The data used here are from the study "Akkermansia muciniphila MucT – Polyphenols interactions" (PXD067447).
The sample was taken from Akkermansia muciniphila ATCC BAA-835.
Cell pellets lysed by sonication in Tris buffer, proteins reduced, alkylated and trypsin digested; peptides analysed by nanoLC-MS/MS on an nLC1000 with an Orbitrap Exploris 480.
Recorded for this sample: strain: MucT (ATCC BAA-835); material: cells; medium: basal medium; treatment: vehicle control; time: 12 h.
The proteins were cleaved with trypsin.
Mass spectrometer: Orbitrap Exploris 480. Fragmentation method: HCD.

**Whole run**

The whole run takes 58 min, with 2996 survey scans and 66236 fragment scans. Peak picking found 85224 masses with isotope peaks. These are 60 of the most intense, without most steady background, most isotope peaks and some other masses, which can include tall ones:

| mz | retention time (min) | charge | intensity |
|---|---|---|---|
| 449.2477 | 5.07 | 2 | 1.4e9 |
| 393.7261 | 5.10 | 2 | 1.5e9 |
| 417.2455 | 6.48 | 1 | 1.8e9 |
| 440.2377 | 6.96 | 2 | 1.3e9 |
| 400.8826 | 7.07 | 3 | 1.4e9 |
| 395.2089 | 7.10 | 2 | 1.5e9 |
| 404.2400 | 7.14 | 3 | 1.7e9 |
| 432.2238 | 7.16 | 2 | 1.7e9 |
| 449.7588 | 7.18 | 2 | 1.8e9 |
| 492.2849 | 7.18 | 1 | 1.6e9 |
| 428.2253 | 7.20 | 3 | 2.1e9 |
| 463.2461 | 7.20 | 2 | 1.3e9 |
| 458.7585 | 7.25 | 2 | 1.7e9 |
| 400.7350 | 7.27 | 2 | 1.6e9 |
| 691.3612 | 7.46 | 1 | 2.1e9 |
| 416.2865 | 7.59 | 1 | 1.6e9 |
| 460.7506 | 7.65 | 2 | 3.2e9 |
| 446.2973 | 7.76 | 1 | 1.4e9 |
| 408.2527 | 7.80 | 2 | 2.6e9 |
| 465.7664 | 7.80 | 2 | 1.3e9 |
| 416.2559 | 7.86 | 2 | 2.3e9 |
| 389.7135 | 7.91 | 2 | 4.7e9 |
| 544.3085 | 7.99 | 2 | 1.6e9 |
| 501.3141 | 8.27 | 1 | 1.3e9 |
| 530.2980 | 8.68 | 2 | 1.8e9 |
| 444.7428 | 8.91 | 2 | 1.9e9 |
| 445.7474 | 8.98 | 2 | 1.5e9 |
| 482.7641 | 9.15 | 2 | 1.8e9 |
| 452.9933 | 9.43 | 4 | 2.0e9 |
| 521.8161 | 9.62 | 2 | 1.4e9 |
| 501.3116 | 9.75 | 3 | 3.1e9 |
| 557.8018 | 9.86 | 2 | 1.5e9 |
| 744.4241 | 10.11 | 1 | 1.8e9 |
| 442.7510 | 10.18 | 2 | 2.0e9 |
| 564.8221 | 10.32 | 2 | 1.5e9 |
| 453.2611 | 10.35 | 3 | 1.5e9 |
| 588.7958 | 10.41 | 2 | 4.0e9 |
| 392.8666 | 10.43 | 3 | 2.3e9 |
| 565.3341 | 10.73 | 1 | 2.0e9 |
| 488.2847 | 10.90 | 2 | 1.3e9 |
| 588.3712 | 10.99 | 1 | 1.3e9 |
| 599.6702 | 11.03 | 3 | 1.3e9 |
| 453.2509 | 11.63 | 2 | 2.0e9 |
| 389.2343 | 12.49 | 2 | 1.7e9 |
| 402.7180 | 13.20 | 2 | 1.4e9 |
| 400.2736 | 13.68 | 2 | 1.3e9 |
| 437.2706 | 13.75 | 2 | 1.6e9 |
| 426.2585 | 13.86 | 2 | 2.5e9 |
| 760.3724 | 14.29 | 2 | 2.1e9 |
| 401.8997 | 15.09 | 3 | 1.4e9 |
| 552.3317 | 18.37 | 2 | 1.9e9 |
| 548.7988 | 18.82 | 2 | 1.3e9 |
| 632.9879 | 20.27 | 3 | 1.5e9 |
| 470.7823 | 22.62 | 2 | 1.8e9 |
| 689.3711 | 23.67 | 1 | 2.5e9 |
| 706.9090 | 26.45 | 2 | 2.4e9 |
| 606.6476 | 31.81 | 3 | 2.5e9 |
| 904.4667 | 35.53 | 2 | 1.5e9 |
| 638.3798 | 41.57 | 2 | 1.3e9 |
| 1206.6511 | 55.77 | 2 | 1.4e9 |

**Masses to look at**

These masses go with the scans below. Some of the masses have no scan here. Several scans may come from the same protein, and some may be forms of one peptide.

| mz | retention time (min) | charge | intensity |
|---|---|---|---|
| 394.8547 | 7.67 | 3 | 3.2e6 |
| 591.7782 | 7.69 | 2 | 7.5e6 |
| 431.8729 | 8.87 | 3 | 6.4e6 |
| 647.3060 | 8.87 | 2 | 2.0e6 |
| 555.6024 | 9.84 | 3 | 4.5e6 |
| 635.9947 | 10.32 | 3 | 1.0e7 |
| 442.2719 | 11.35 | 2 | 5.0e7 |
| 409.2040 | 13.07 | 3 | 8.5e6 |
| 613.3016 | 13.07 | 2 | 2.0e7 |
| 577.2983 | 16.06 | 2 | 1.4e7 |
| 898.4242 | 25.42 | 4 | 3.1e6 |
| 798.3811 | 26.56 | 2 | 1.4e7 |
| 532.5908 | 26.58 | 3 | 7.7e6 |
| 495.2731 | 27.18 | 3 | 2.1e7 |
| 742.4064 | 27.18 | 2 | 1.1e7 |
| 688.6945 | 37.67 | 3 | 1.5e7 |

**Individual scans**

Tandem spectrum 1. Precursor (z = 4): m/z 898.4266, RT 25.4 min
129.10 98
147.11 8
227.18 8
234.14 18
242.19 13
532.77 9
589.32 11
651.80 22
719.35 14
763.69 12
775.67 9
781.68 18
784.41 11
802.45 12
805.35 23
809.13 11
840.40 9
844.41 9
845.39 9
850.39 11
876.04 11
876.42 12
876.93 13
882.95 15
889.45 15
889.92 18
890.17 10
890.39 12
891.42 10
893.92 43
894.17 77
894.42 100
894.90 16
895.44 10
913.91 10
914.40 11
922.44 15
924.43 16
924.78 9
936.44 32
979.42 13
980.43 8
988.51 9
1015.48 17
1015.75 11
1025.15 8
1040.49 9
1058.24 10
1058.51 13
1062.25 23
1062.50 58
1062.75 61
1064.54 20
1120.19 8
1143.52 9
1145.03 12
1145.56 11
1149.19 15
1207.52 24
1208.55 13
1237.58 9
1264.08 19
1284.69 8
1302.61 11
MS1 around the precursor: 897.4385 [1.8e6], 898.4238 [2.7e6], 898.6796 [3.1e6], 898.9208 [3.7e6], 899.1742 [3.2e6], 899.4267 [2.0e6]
Peptide matches: {"SEQESRKDLNDGENSHSEATQALKDTMNQLSK": "probable"}
Source protein: Uncharacterized protein (Amuc_1985, B2UNT0)
Annotation:
y(1): 147.11
y(2): 234.14
y(5): 589.32
y(8): 936.44
y(9): 1064.54
y(9)++: 532.77
y(16)++: 882.95
y(21)++: 1145.03
y(21)+++: 763.69
b(11): 1302.61
b(11)++: 651.80
b(16)++: 913.91
b(21)+++: 781.68
b(22)++: 1207.52
b(22)+++: 805.35
b(23)++: 1264.08
y(1)-H2O: 129.10
parent-H2O++++: 893.92
parent-NH3++++: 894.17
parent-NH3++++ iso1: 894.42

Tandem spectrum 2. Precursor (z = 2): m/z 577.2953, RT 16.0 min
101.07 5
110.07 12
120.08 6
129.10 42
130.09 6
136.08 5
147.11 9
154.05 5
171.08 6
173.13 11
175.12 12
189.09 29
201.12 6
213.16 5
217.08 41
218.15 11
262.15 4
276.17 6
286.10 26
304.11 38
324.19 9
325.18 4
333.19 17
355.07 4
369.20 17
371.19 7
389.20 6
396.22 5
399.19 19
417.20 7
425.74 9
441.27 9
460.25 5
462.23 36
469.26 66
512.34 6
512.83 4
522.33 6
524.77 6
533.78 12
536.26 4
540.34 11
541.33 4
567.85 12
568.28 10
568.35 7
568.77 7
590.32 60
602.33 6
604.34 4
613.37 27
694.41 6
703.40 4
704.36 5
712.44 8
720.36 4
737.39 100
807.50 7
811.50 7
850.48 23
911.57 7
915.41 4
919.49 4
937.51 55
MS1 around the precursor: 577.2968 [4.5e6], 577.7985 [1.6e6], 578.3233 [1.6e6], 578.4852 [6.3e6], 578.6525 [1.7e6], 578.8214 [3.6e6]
Peptide matches: {"SESLFKEASR": "secure"}
Source protein: Uncharacterized protein (Amuc_1985, B2UNT0)
Annotation:
y(1): 175.12
y(2): 262.15
y(3): 333.19
y(4): 462.23
y(5): 590.32
y(6): 737.39
y(6)++: 369.20
y(7): 850.48
y(7)++: 425.74
y(8): 937.51
y(8)++: 469.26
y(9)++: 533.78
b(2): 217.08
b(3): 304.11
b(4): 417.20
y(6)-NH3: 720.36
y(8)-H2O++: 460.25
y(9)-H2O++: 524.77
b(3)-H2O: 286.10
b(4)-H2O: 399.19
a(2): 189.09
a(4): 389.20
SL-CO internal: 173.13
SL internal: 201.12
FK internal: 276.17
imm F: 120.08

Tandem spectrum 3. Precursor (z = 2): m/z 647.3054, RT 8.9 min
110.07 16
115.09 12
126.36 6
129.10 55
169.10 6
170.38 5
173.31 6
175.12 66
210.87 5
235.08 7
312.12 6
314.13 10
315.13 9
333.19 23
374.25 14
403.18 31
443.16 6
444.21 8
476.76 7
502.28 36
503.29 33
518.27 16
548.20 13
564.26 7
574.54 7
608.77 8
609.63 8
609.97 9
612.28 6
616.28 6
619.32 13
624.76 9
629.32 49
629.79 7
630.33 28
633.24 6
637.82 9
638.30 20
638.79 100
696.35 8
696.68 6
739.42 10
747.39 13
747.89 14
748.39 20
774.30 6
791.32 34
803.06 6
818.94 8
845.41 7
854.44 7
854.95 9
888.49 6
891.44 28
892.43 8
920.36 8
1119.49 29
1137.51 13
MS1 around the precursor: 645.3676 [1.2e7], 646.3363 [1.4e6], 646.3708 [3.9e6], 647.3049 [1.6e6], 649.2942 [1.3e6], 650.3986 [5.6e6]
Peptide matches: {"RMDAMADEAKR": "secure"}
Source protein: Uncharacterized protein (Amuc_1985, B2UNT0)
Annotation:
y(1): 175.12
y(3): 374.25
y(4): 503.29
y(8): 891.44
y(10): 1137.51
b(3): 403.18
b(7): 791.32
b(8): 920.36
b(10): 1119.49
b(7)-NH3: 774.30
parent-H2O++: 638.30
parent-NH3++: 638.79
DEAK internal: 444.21

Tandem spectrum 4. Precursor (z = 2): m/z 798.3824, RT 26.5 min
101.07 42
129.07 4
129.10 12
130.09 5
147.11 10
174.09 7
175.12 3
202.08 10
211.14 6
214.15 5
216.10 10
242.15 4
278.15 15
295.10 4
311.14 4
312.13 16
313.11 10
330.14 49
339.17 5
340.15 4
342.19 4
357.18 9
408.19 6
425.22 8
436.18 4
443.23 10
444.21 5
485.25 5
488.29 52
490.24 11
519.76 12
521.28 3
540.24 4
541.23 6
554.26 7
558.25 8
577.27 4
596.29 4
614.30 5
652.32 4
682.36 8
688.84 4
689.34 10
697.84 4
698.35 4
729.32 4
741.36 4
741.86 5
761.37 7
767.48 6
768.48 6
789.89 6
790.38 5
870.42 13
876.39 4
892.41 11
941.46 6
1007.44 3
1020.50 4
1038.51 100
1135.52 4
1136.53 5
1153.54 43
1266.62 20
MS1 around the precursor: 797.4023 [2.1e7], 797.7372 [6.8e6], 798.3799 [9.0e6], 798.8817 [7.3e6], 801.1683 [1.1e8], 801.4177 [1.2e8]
Peptide matches: {"NSQIDPAGMKEFMK": "secure"}
Source protein: Uncharacterized protein (Amuc_1985, B2UNT0)
Annotation:
y(1): 147.11
y(2): 278.15
y(3): 425.22
y(4): 554.26
y(5): 682.36
y(7): 870.42
y(8): 941.46
y(9): 1038.51
y(9)++: 519.76
y(10): 1153.54
y(10)++: 577.27
y(11): 1266.62
y(12)++: 697.84
y(13)++: 741.36
b(2): 202.08
b(3): 330.14
b(4): 443.23
b(5): 558.25
y(1)-H2O: 129.10
y(1)-NH3: 130.09
y(3)-NH3: 408.19
y(9)-H2O: 1020.50
y(10)-H2O: 1135.52
y(12)-H2O++: 688.84
y(12)-NH3++: 689.34
b(3)-H2O: 312.13
b(3)-NH3: 313.11
b(5)-H2O: 540.24
b(5)-NH3: 541.23
a(2): 174.09
AG internal: 129.07
QI-CO internal: 214.15
SQ internal: 216.10
QI internal: 242.15
QID internal: 357.18
PAGMK internal: 485.25
PAGMKE internal: 614.30
imm Q: 101.07
y(12)++ iso1: 698.35
y(13)++ iso1: 741.86
y(10)-H2O iso1: 1136.53

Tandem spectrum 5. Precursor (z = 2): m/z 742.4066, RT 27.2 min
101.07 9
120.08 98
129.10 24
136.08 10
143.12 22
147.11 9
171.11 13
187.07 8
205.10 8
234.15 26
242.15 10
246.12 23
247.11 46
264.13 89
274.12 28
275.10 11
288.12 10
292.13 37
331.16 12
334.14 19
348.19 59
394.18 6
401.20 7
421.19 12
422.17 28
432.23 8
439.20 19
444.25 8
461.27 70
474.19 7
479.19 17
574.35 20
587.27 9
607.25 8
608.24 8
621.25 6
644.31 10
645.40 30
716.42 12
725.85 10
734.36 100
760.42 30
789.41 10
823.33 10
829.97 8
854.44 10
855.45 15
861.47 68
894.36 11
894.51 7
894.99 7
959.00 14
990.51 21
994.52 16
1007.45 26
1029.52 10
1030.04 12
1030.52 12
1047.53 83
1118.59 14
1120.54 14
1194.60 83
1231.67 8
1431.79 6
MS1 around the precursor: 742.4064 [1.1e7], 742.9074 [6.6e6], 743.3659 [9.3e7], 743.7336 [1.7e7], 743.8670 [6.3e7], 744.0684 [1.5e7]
Peptide matches: {"GISMLKPIPDGPMK": "probable"}
Source protein: Uncharacterized protein (Amuc_1985, B2UNT0)
Annotation:
y(1): 147.11
y(4): 432.23
y(6): 644.31
y(8): 854.44
b(2): 171.11
y(1)-H2O: 129.10
a(2): 143.12
Likely also present: QYFGETDAIINSK, 2+, precursor 743.36. Ions: y(2) 234.15, b(2) 292.13, y(3) 348.19, b(3) 439.20, y(4) 461.27, y(5) 574.35, y(7) 760.42, y(8) 861.47, y(9) 990.51, y(10) 1047.53, y(11) 1194.60

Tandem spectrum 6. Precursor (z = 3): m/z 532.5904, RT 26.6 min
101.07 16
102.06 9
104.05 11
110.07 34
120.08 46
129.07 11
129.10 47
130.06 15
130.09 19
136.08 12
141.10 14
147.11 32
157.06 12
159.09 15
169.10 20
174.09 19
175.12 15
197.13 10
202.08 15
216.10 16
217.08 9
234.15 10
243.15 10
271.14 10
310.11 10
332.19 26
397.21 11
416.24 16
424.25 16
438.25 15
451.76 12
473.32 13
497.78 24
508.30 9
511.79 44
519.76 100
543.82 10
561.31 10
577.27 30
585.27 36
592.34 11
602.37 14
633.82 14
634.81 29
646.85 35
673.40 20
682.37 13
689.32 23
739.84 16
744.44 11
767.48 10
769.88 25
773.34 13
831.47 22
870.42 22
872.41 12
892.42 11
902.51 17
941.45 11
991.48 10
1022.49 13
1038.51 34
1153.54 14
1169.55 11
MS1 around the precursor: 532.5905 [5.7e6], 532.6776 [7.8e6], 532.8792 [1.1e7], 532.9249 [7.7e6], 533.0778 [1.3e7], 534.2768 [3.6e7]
Same neutral mass as scan 4, at another charge and at about the same time. Recurring here: scan 4's y(1), y(5), y(7), y(8), y(9), y(9)++, y(10) and y(10)++.
Peptide matches: {"NSQIDPAGMKEFMK": "secure"}
Source protein: Uncharacterized protein (Amuc_1985, B2UNT0)
Annotation:
y(1): 147.11
y(5): 682.37
y(7): 870.42
y(8): 941.45
y(9): 1038.51
y(9)++: 519.76
y(10): 1153.54
y(10)++: 577.27
y(11)++: 633.82
b(2): 202.08
y(1)-H2O: 129.10
y(1)-NH3: 130.09
a(2): 174.09
IDPA internal: 397.21
imm Q: 101.07
imm E: 102.06
imm M: 104.05
imm F: 120.08

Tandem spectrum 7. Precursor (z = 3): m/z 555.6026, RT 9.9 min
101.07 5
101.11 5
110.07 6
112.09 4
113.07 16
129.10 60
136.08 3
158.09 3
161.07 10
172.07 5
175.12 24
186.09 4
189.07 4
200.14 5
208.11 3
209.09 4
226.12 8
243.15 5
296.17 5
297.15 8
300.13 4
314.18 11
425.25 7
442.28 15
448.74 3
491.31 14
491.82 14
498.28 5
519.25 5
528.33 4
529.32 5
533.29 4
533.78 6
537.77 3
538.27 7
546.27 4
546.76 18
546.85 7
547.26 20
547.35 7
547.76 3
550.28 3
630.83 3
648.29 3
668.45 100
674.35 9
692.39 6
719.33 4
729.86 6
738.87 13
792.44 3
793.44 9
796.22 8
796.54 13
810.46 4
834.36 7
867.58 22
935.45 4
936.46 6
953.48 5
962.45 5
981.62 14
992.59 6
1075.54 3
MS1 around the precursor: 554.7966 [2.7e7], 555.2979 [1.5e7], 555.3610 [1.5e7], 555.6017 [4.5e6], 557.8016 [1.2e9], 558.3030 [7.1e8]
Peptide matches: {"GMESGKLKDAESQER": "secure"}
Source protein: Uncharacterized protein (Amuc_1985, B2UNT0)
Annotation:
y(1): 175.12
y(4): 519.25
y(5): 648.29
y(6): 719.33
y(7): 834.36
y(8): 962.45
y(9): 1075.54
y(9)++: 538.27
y(11)++: 630.83
y(12)++: 674.35
y(13)++: 738.87
b(2): 189.07
y(1)-NH3: 158.09
y(13)-H2O++: 729.86
a(2): 161.07
imm Q: 101.07
imm K: 101.11
imm R-NH3: 112.09
Likely also present: KNAKPVLLAR, 2+, precursor 555.36. Ions: b(2) 243.15, b(3) 314.18, b(4) 442.28, y(6) 668.45, y(7) 796.54, y(8) 867.58, y(9) 981.62

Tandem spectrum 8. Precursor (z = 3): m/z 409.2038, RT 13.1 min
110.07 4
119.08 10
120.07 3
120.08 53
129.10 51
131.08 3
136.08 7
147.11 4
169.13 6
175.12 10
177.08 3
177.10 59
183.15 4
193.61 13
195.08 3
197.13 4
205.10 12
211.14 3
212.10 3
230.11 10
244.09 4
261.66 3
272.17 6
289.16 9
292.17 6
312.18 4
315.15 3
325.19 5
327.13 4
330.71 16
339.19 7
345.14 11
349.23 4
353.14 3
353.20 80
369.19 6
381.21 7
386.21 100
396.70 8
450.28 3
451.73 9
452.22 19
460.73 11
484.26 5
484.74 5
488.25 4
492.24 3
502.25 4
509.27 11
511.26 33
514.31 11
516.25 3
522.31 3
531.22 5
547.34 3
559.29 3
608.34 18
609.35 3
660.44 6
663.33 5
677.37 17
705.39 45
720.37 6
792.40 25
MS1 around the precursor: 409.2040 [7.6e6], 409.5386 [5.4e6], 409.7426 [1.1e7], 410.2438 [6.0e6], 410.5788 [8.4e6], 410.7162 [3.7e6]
Peptide matches: {"GFTQDYKPGGR": "secure"}
Source protein: Uncharacterized protein (Amuc_1985, B2UNT0)
Annotation:
y(1): 175.12
y(3): 289.16
y(4): 386.21
y(4)++: 193.61
y(5): 514.31
y(6): 677.37
y(6)++: 339.19
y(7): 792.40
y(7)++: 396.70
y(8)++: 460.73
y(9)++: 511.26
b(2): 205.10
y(4)-NH3: 369.19
y(8)-H2O++: 451.73
y(8)-NH3++: 452.22
y(9)-H2O++: 502.25
b(5)-H2O: 531.22
a(2): 177.10
PGG internal: 212.10
TQ internal: 230.11
QD internal: 244.09
YK internal: 292.17
TQD-H2O internal: 327.13
TQD internal: 345.14
imm F: 120.08
imm Y: 136.08
Likely also present: IPVQYAK, 2+, precursor 409.74. Ions: y(1) 147.11, b(2) 211.14, y(3) 381.21, y(4) 509.27, y(5) 608.34, y(6) 705.39

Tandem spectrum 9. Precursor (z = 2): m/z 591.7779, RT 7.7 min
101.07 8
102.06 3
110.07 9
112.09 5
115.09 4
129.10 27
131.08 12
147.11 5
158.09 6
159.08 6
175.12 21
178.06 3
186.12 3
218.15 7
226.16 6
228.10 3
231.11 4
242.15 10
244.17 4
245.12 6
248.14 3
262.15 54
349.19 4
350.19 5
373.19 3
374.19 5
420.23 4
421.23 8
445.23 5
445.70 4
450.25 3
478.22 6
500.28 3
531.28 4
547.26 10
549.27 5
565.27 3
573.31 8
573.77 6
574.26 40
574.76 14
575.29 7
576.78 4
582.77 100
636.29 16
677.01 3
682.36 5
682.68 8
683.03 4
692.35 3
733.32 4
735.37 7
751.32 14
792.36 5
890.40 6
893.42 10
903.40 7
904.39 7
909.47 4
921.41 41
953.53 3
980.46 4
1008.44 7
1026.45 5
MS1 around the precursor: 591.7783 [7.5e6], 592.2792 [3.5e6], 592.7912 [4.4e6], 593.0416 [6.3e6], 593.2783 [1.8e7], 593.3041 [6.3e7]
Peptide matches: {"QFRDSASESR": "secure"}
Source protein: Uncharacterized protein (Amuc_1985, B2UNT0)
Annotation:
y(1): 175.12
y(2): 262.15
y(4): 478.22
y(5): 549.27
y(6): 636.29
y(7): 751.32
b(4): 547.26
b(7): 792.36
b(8): 921.41
b(9): 1008.44
y(1)-NH3: 158.09
y(2)-NH3: 245.12
y(7)-H2O: 733.32
y(8)-NH3: 890.40
y(8)-NH3++: 445.70
b(8)-H2O: 903.40
b(8)-NH3: 904.39
a(1): 101.07
a(2): 248.14
a(8): 893.42
parent-H2O++: 582.77
SA-CO internal: 131.08
SA internal: 159.08
imm E: 102.06
imm R-NH3: 112.09

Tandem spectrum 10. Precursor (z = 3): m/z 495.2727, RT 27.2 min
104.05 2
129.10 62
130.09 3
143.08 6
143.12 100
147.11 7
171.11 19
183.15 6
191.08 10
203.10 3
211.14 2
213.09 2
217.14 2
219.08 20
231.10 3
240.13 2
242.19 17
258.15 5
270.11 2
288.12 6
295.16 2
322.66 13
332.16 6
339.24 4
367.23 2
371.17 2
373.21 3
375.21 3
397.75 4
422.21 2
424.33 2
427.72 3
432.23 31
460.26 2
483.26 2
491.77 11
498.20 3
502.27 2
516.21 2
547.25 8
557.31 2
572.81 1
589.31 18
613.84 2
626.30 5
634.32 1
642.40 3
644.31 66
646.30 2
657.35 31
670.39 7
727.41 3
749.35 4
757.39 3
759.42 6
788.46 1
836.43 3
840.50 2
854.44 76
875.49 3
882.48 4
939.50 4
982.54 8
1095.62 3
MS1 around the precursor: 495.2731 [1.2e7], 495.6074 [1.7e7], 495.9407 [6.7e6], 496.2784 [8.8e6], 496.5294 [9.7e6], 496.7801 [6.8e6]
The same neutral mass as scan 5, at another charge and at about the same time. Recurring here: that scan's b(2), y(1), y(4), y(6) and y(8).
Peptide matches: {"GISMLKPIPDGPMK": "secure"}
Source protein: Uncharacterized protein (Amuc_1985, B2UNT0)
Annotation:
y(1): 147.11
y(3): 375.21
y(4): 432.23
y(5): 547.25
y(6): 644.31
y(6)++: 322.66
y(7): 757.39
y(8): 854.44
y(8)++: 427.72
y(9): 982.54
y(9)++: 491.77
y(10): 1095.62
y(11)++: 613.84
y(12)++: 657.35
b(2): 171.11
b(3): 258.15
b(5): 502.27
b(7): 727.41
b(8): 840.50
y(1)-H2O: 129.10
y(1)-NH3: 130.09
y(6)-H2O: 626.30
y(8)-H2O: 836.43
y(9)-NH3++: 483.26
b(3)-H2O: 240.13
b(4)-H2O: 371.17
a(2): 143.12
PI-CO internal: 183.15
SM-CO internal: 191.08
PI internal: 211.14
PD internal: 213.09
SM internal: 219.08
LK internal: 242.19
PDG internal: 270.11
ISM internal: 332.16
LKP internal: 339.24
SMLK internal: 460.26
PDGPM internal: 498.20
imm M: 104.05

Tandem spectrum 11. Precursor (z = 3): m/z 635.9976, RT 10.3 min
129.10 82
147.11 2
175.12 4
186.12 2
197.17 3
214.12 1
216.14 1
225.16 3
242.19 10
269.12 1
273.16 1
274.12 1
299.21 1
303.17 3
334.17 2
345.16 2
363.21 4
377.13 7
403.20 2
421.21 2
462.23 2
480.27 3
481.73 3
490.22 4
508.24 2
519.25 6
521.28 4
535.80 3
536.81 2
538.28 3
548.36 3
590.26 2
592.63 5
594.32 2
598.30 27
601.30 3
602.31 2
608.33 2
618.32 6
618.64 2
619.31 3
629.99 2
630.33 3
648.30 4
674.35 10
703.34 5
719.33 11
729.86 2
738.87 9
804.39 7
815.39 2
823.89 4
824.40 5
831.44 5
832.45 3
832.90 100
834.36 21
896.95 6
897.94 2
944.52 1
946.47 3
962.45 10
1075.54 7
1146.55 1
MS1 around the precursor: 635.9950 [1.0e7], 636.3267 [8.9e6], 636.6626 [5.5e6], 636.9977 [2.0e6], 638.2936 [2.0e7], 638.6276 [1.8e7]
Against scan 7, the neutral mass is about 241.18 Da heavier. The peaks in common include scan 7's y(5), y(6), y(7), y(8), y(9), y(9)++, y(12)++ and y(13)++.
Peptide matches: {"LKGMESGKLKDAESQER": "secure"}
Source protein: Uncharacterized protein (Amuc_1985, B2UNT0)
Annotation:
y(1): 175.12
y(4): 519.25
y(5): 648.30
y(6): 719.33
y(7): 834.36
y(8): 962.45
y(8)++: 481.73
y(9): 1075.54
y(9)++: 538.28
y(10)++: 602.31
y(12)++: 674.35
y(13)++: 738.87
y(14)++: 804.39
y(15)++: 832.90
y(16)++: 896.95
y(16)+++: 598.30
b(2): 242.19
b(3): 299.21
b(7): 703.34
b(8): 831.44
b(9): 944.52
b(10)++: 536.81
b(11)++: 594.32
y(13)-H2O++: 729.86
y(15)-H2O++: 823.89
b(2)-NH3: 225.16
parent-H2O+++: 629.99
parent-NH3+++: 630.33
KG internal: 186.12
SGK internal: 273.16
y(15)-H2O++ iso1: 824.40

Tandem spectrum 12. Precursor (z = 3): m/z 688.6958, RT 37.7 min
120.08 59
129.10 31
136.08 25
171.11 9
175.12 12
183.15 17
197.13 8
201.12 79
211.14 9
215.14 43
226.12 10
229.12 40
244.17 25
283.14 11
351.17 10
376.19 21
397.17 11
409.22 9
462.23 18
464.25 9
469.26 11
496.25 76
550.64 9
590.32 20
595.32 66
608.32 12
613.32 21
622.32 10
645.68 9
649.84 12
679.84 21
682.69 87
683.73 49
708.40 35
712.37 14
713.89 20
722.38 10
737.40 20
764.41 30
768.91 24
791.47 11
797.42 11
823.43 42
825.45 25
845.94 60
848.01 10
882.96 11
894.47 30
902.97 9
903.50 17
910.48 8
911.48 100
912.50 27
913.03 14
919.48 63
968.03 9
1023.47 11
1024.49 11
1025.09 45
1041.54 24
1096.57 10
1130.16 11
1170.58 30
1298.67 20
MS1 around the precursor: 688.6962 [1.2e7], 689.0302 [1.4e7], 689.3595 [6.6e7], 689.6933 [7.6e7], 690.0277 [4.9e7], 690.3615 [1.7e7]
Against scan 2, this peptide measures about 910.49 Da heavier. The peaks in common include that scan's y(1), y(4), y(5), y(6) and y(8)++.
Peptide matches: {"ELGDLLNRSESLFKEASR": "secure"}
Source protein: Uncharacterized protein (Amuc_1985, B2UNT0)
Annotation:
y(1): 175.12
y(4): 462.23
y(5): 590.32
y(6): 737.40
y(8)++: 469.26
y(12)++: 712.37
y(13)++: 768.91
y(14)++: 825.45
y(15)++: 882.96
y(17)++: 968.03
y(17)+++: 645.68
b(4)-H2O: 397.17
b(8)-NH3: 894.47
a(2): 215.14
parent-H2O+++: 682.69
imm F: 120.08
Likely also present: DLFYTKKEFADLVSYAR, 3+, precursor 689.36. Ions: b(2) 229.12, b(3) 376.19, y(3) 409.22, y(4) 496.25, y(5) 595.32, y(6) 708.40, y(7) 823.43, y(9) 1041.54, y(10) 1170.58, y(11) 1298.67

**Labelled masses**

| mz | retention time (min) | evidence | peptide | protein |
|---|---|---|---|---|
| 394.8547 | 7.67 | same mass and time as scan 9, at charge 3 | QFRDSASESR | Uncharacterized protein (B2UNT0) |
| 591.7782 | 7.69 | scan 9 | QFRDSASESR | Uncharacterized protein (B2UNT0) |
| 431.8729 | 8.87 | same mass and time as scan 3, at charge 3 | RMDAMADEAKR | Uncharacterized protein (B2UNT0) |
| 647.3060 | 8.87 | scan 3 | RMDAMADEAKR | Uncharacterized protein (B2UNT0) |
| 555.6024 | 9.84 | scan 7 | GMESGKLKDAESQER | Uncharacterized protein (B2UNT0) |
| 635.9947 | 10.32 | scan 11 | LKGMESGKLKDAESQER | Uncharacterized protein (B2UNT0) |
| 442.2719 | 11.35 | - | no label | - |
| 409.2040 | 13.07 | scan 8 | GFTQDYKPGGR | Uncharacterized protein (B2UNT0) |
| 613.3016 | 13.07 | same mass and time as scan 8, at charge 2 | GFTQDYKPGGR | Uncharacterized protein (B2UNT0) |
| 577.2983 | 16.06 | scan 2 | SESLFKEASR | Uncharacterized protein (B2UNT0) |
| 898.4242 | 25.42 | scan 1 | SEQESRKDLNDGENSHSEATQALKDTMNQLSK | Uncharacterized protein (B2UNT0) |
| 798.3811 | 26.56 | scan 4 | NSQIDPAGMKEFMK | Uncharacterized protein (B2UNT0) |
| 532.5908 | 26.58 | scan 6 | NSQIDPAGMKEFMK | Uncharacterized protein (B2UNT0) |
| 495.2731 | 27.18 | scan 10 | GISMLKPIPDGPMK | Uncharacterized protein (B2UNT0) |
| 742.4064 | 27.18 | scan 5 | GISMLKPIPDGPMK | Uncharacterized protein (B2UNT0) |
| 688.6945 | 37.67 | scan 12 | ELGDLLNRSESLFKEASR | Uncharacterized protein (B2UNT0) |

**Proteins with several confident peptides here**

- Scans 1, 2, 3, 4, 5, 6, 7, 8, 9, 10, 11 and 12: 10 peptides of Uncharacterized protein (Amuc_1985, B2UNT0). These scans cover residues 470-480, 518-545, 559-604 and 609-650 of its 848 residues.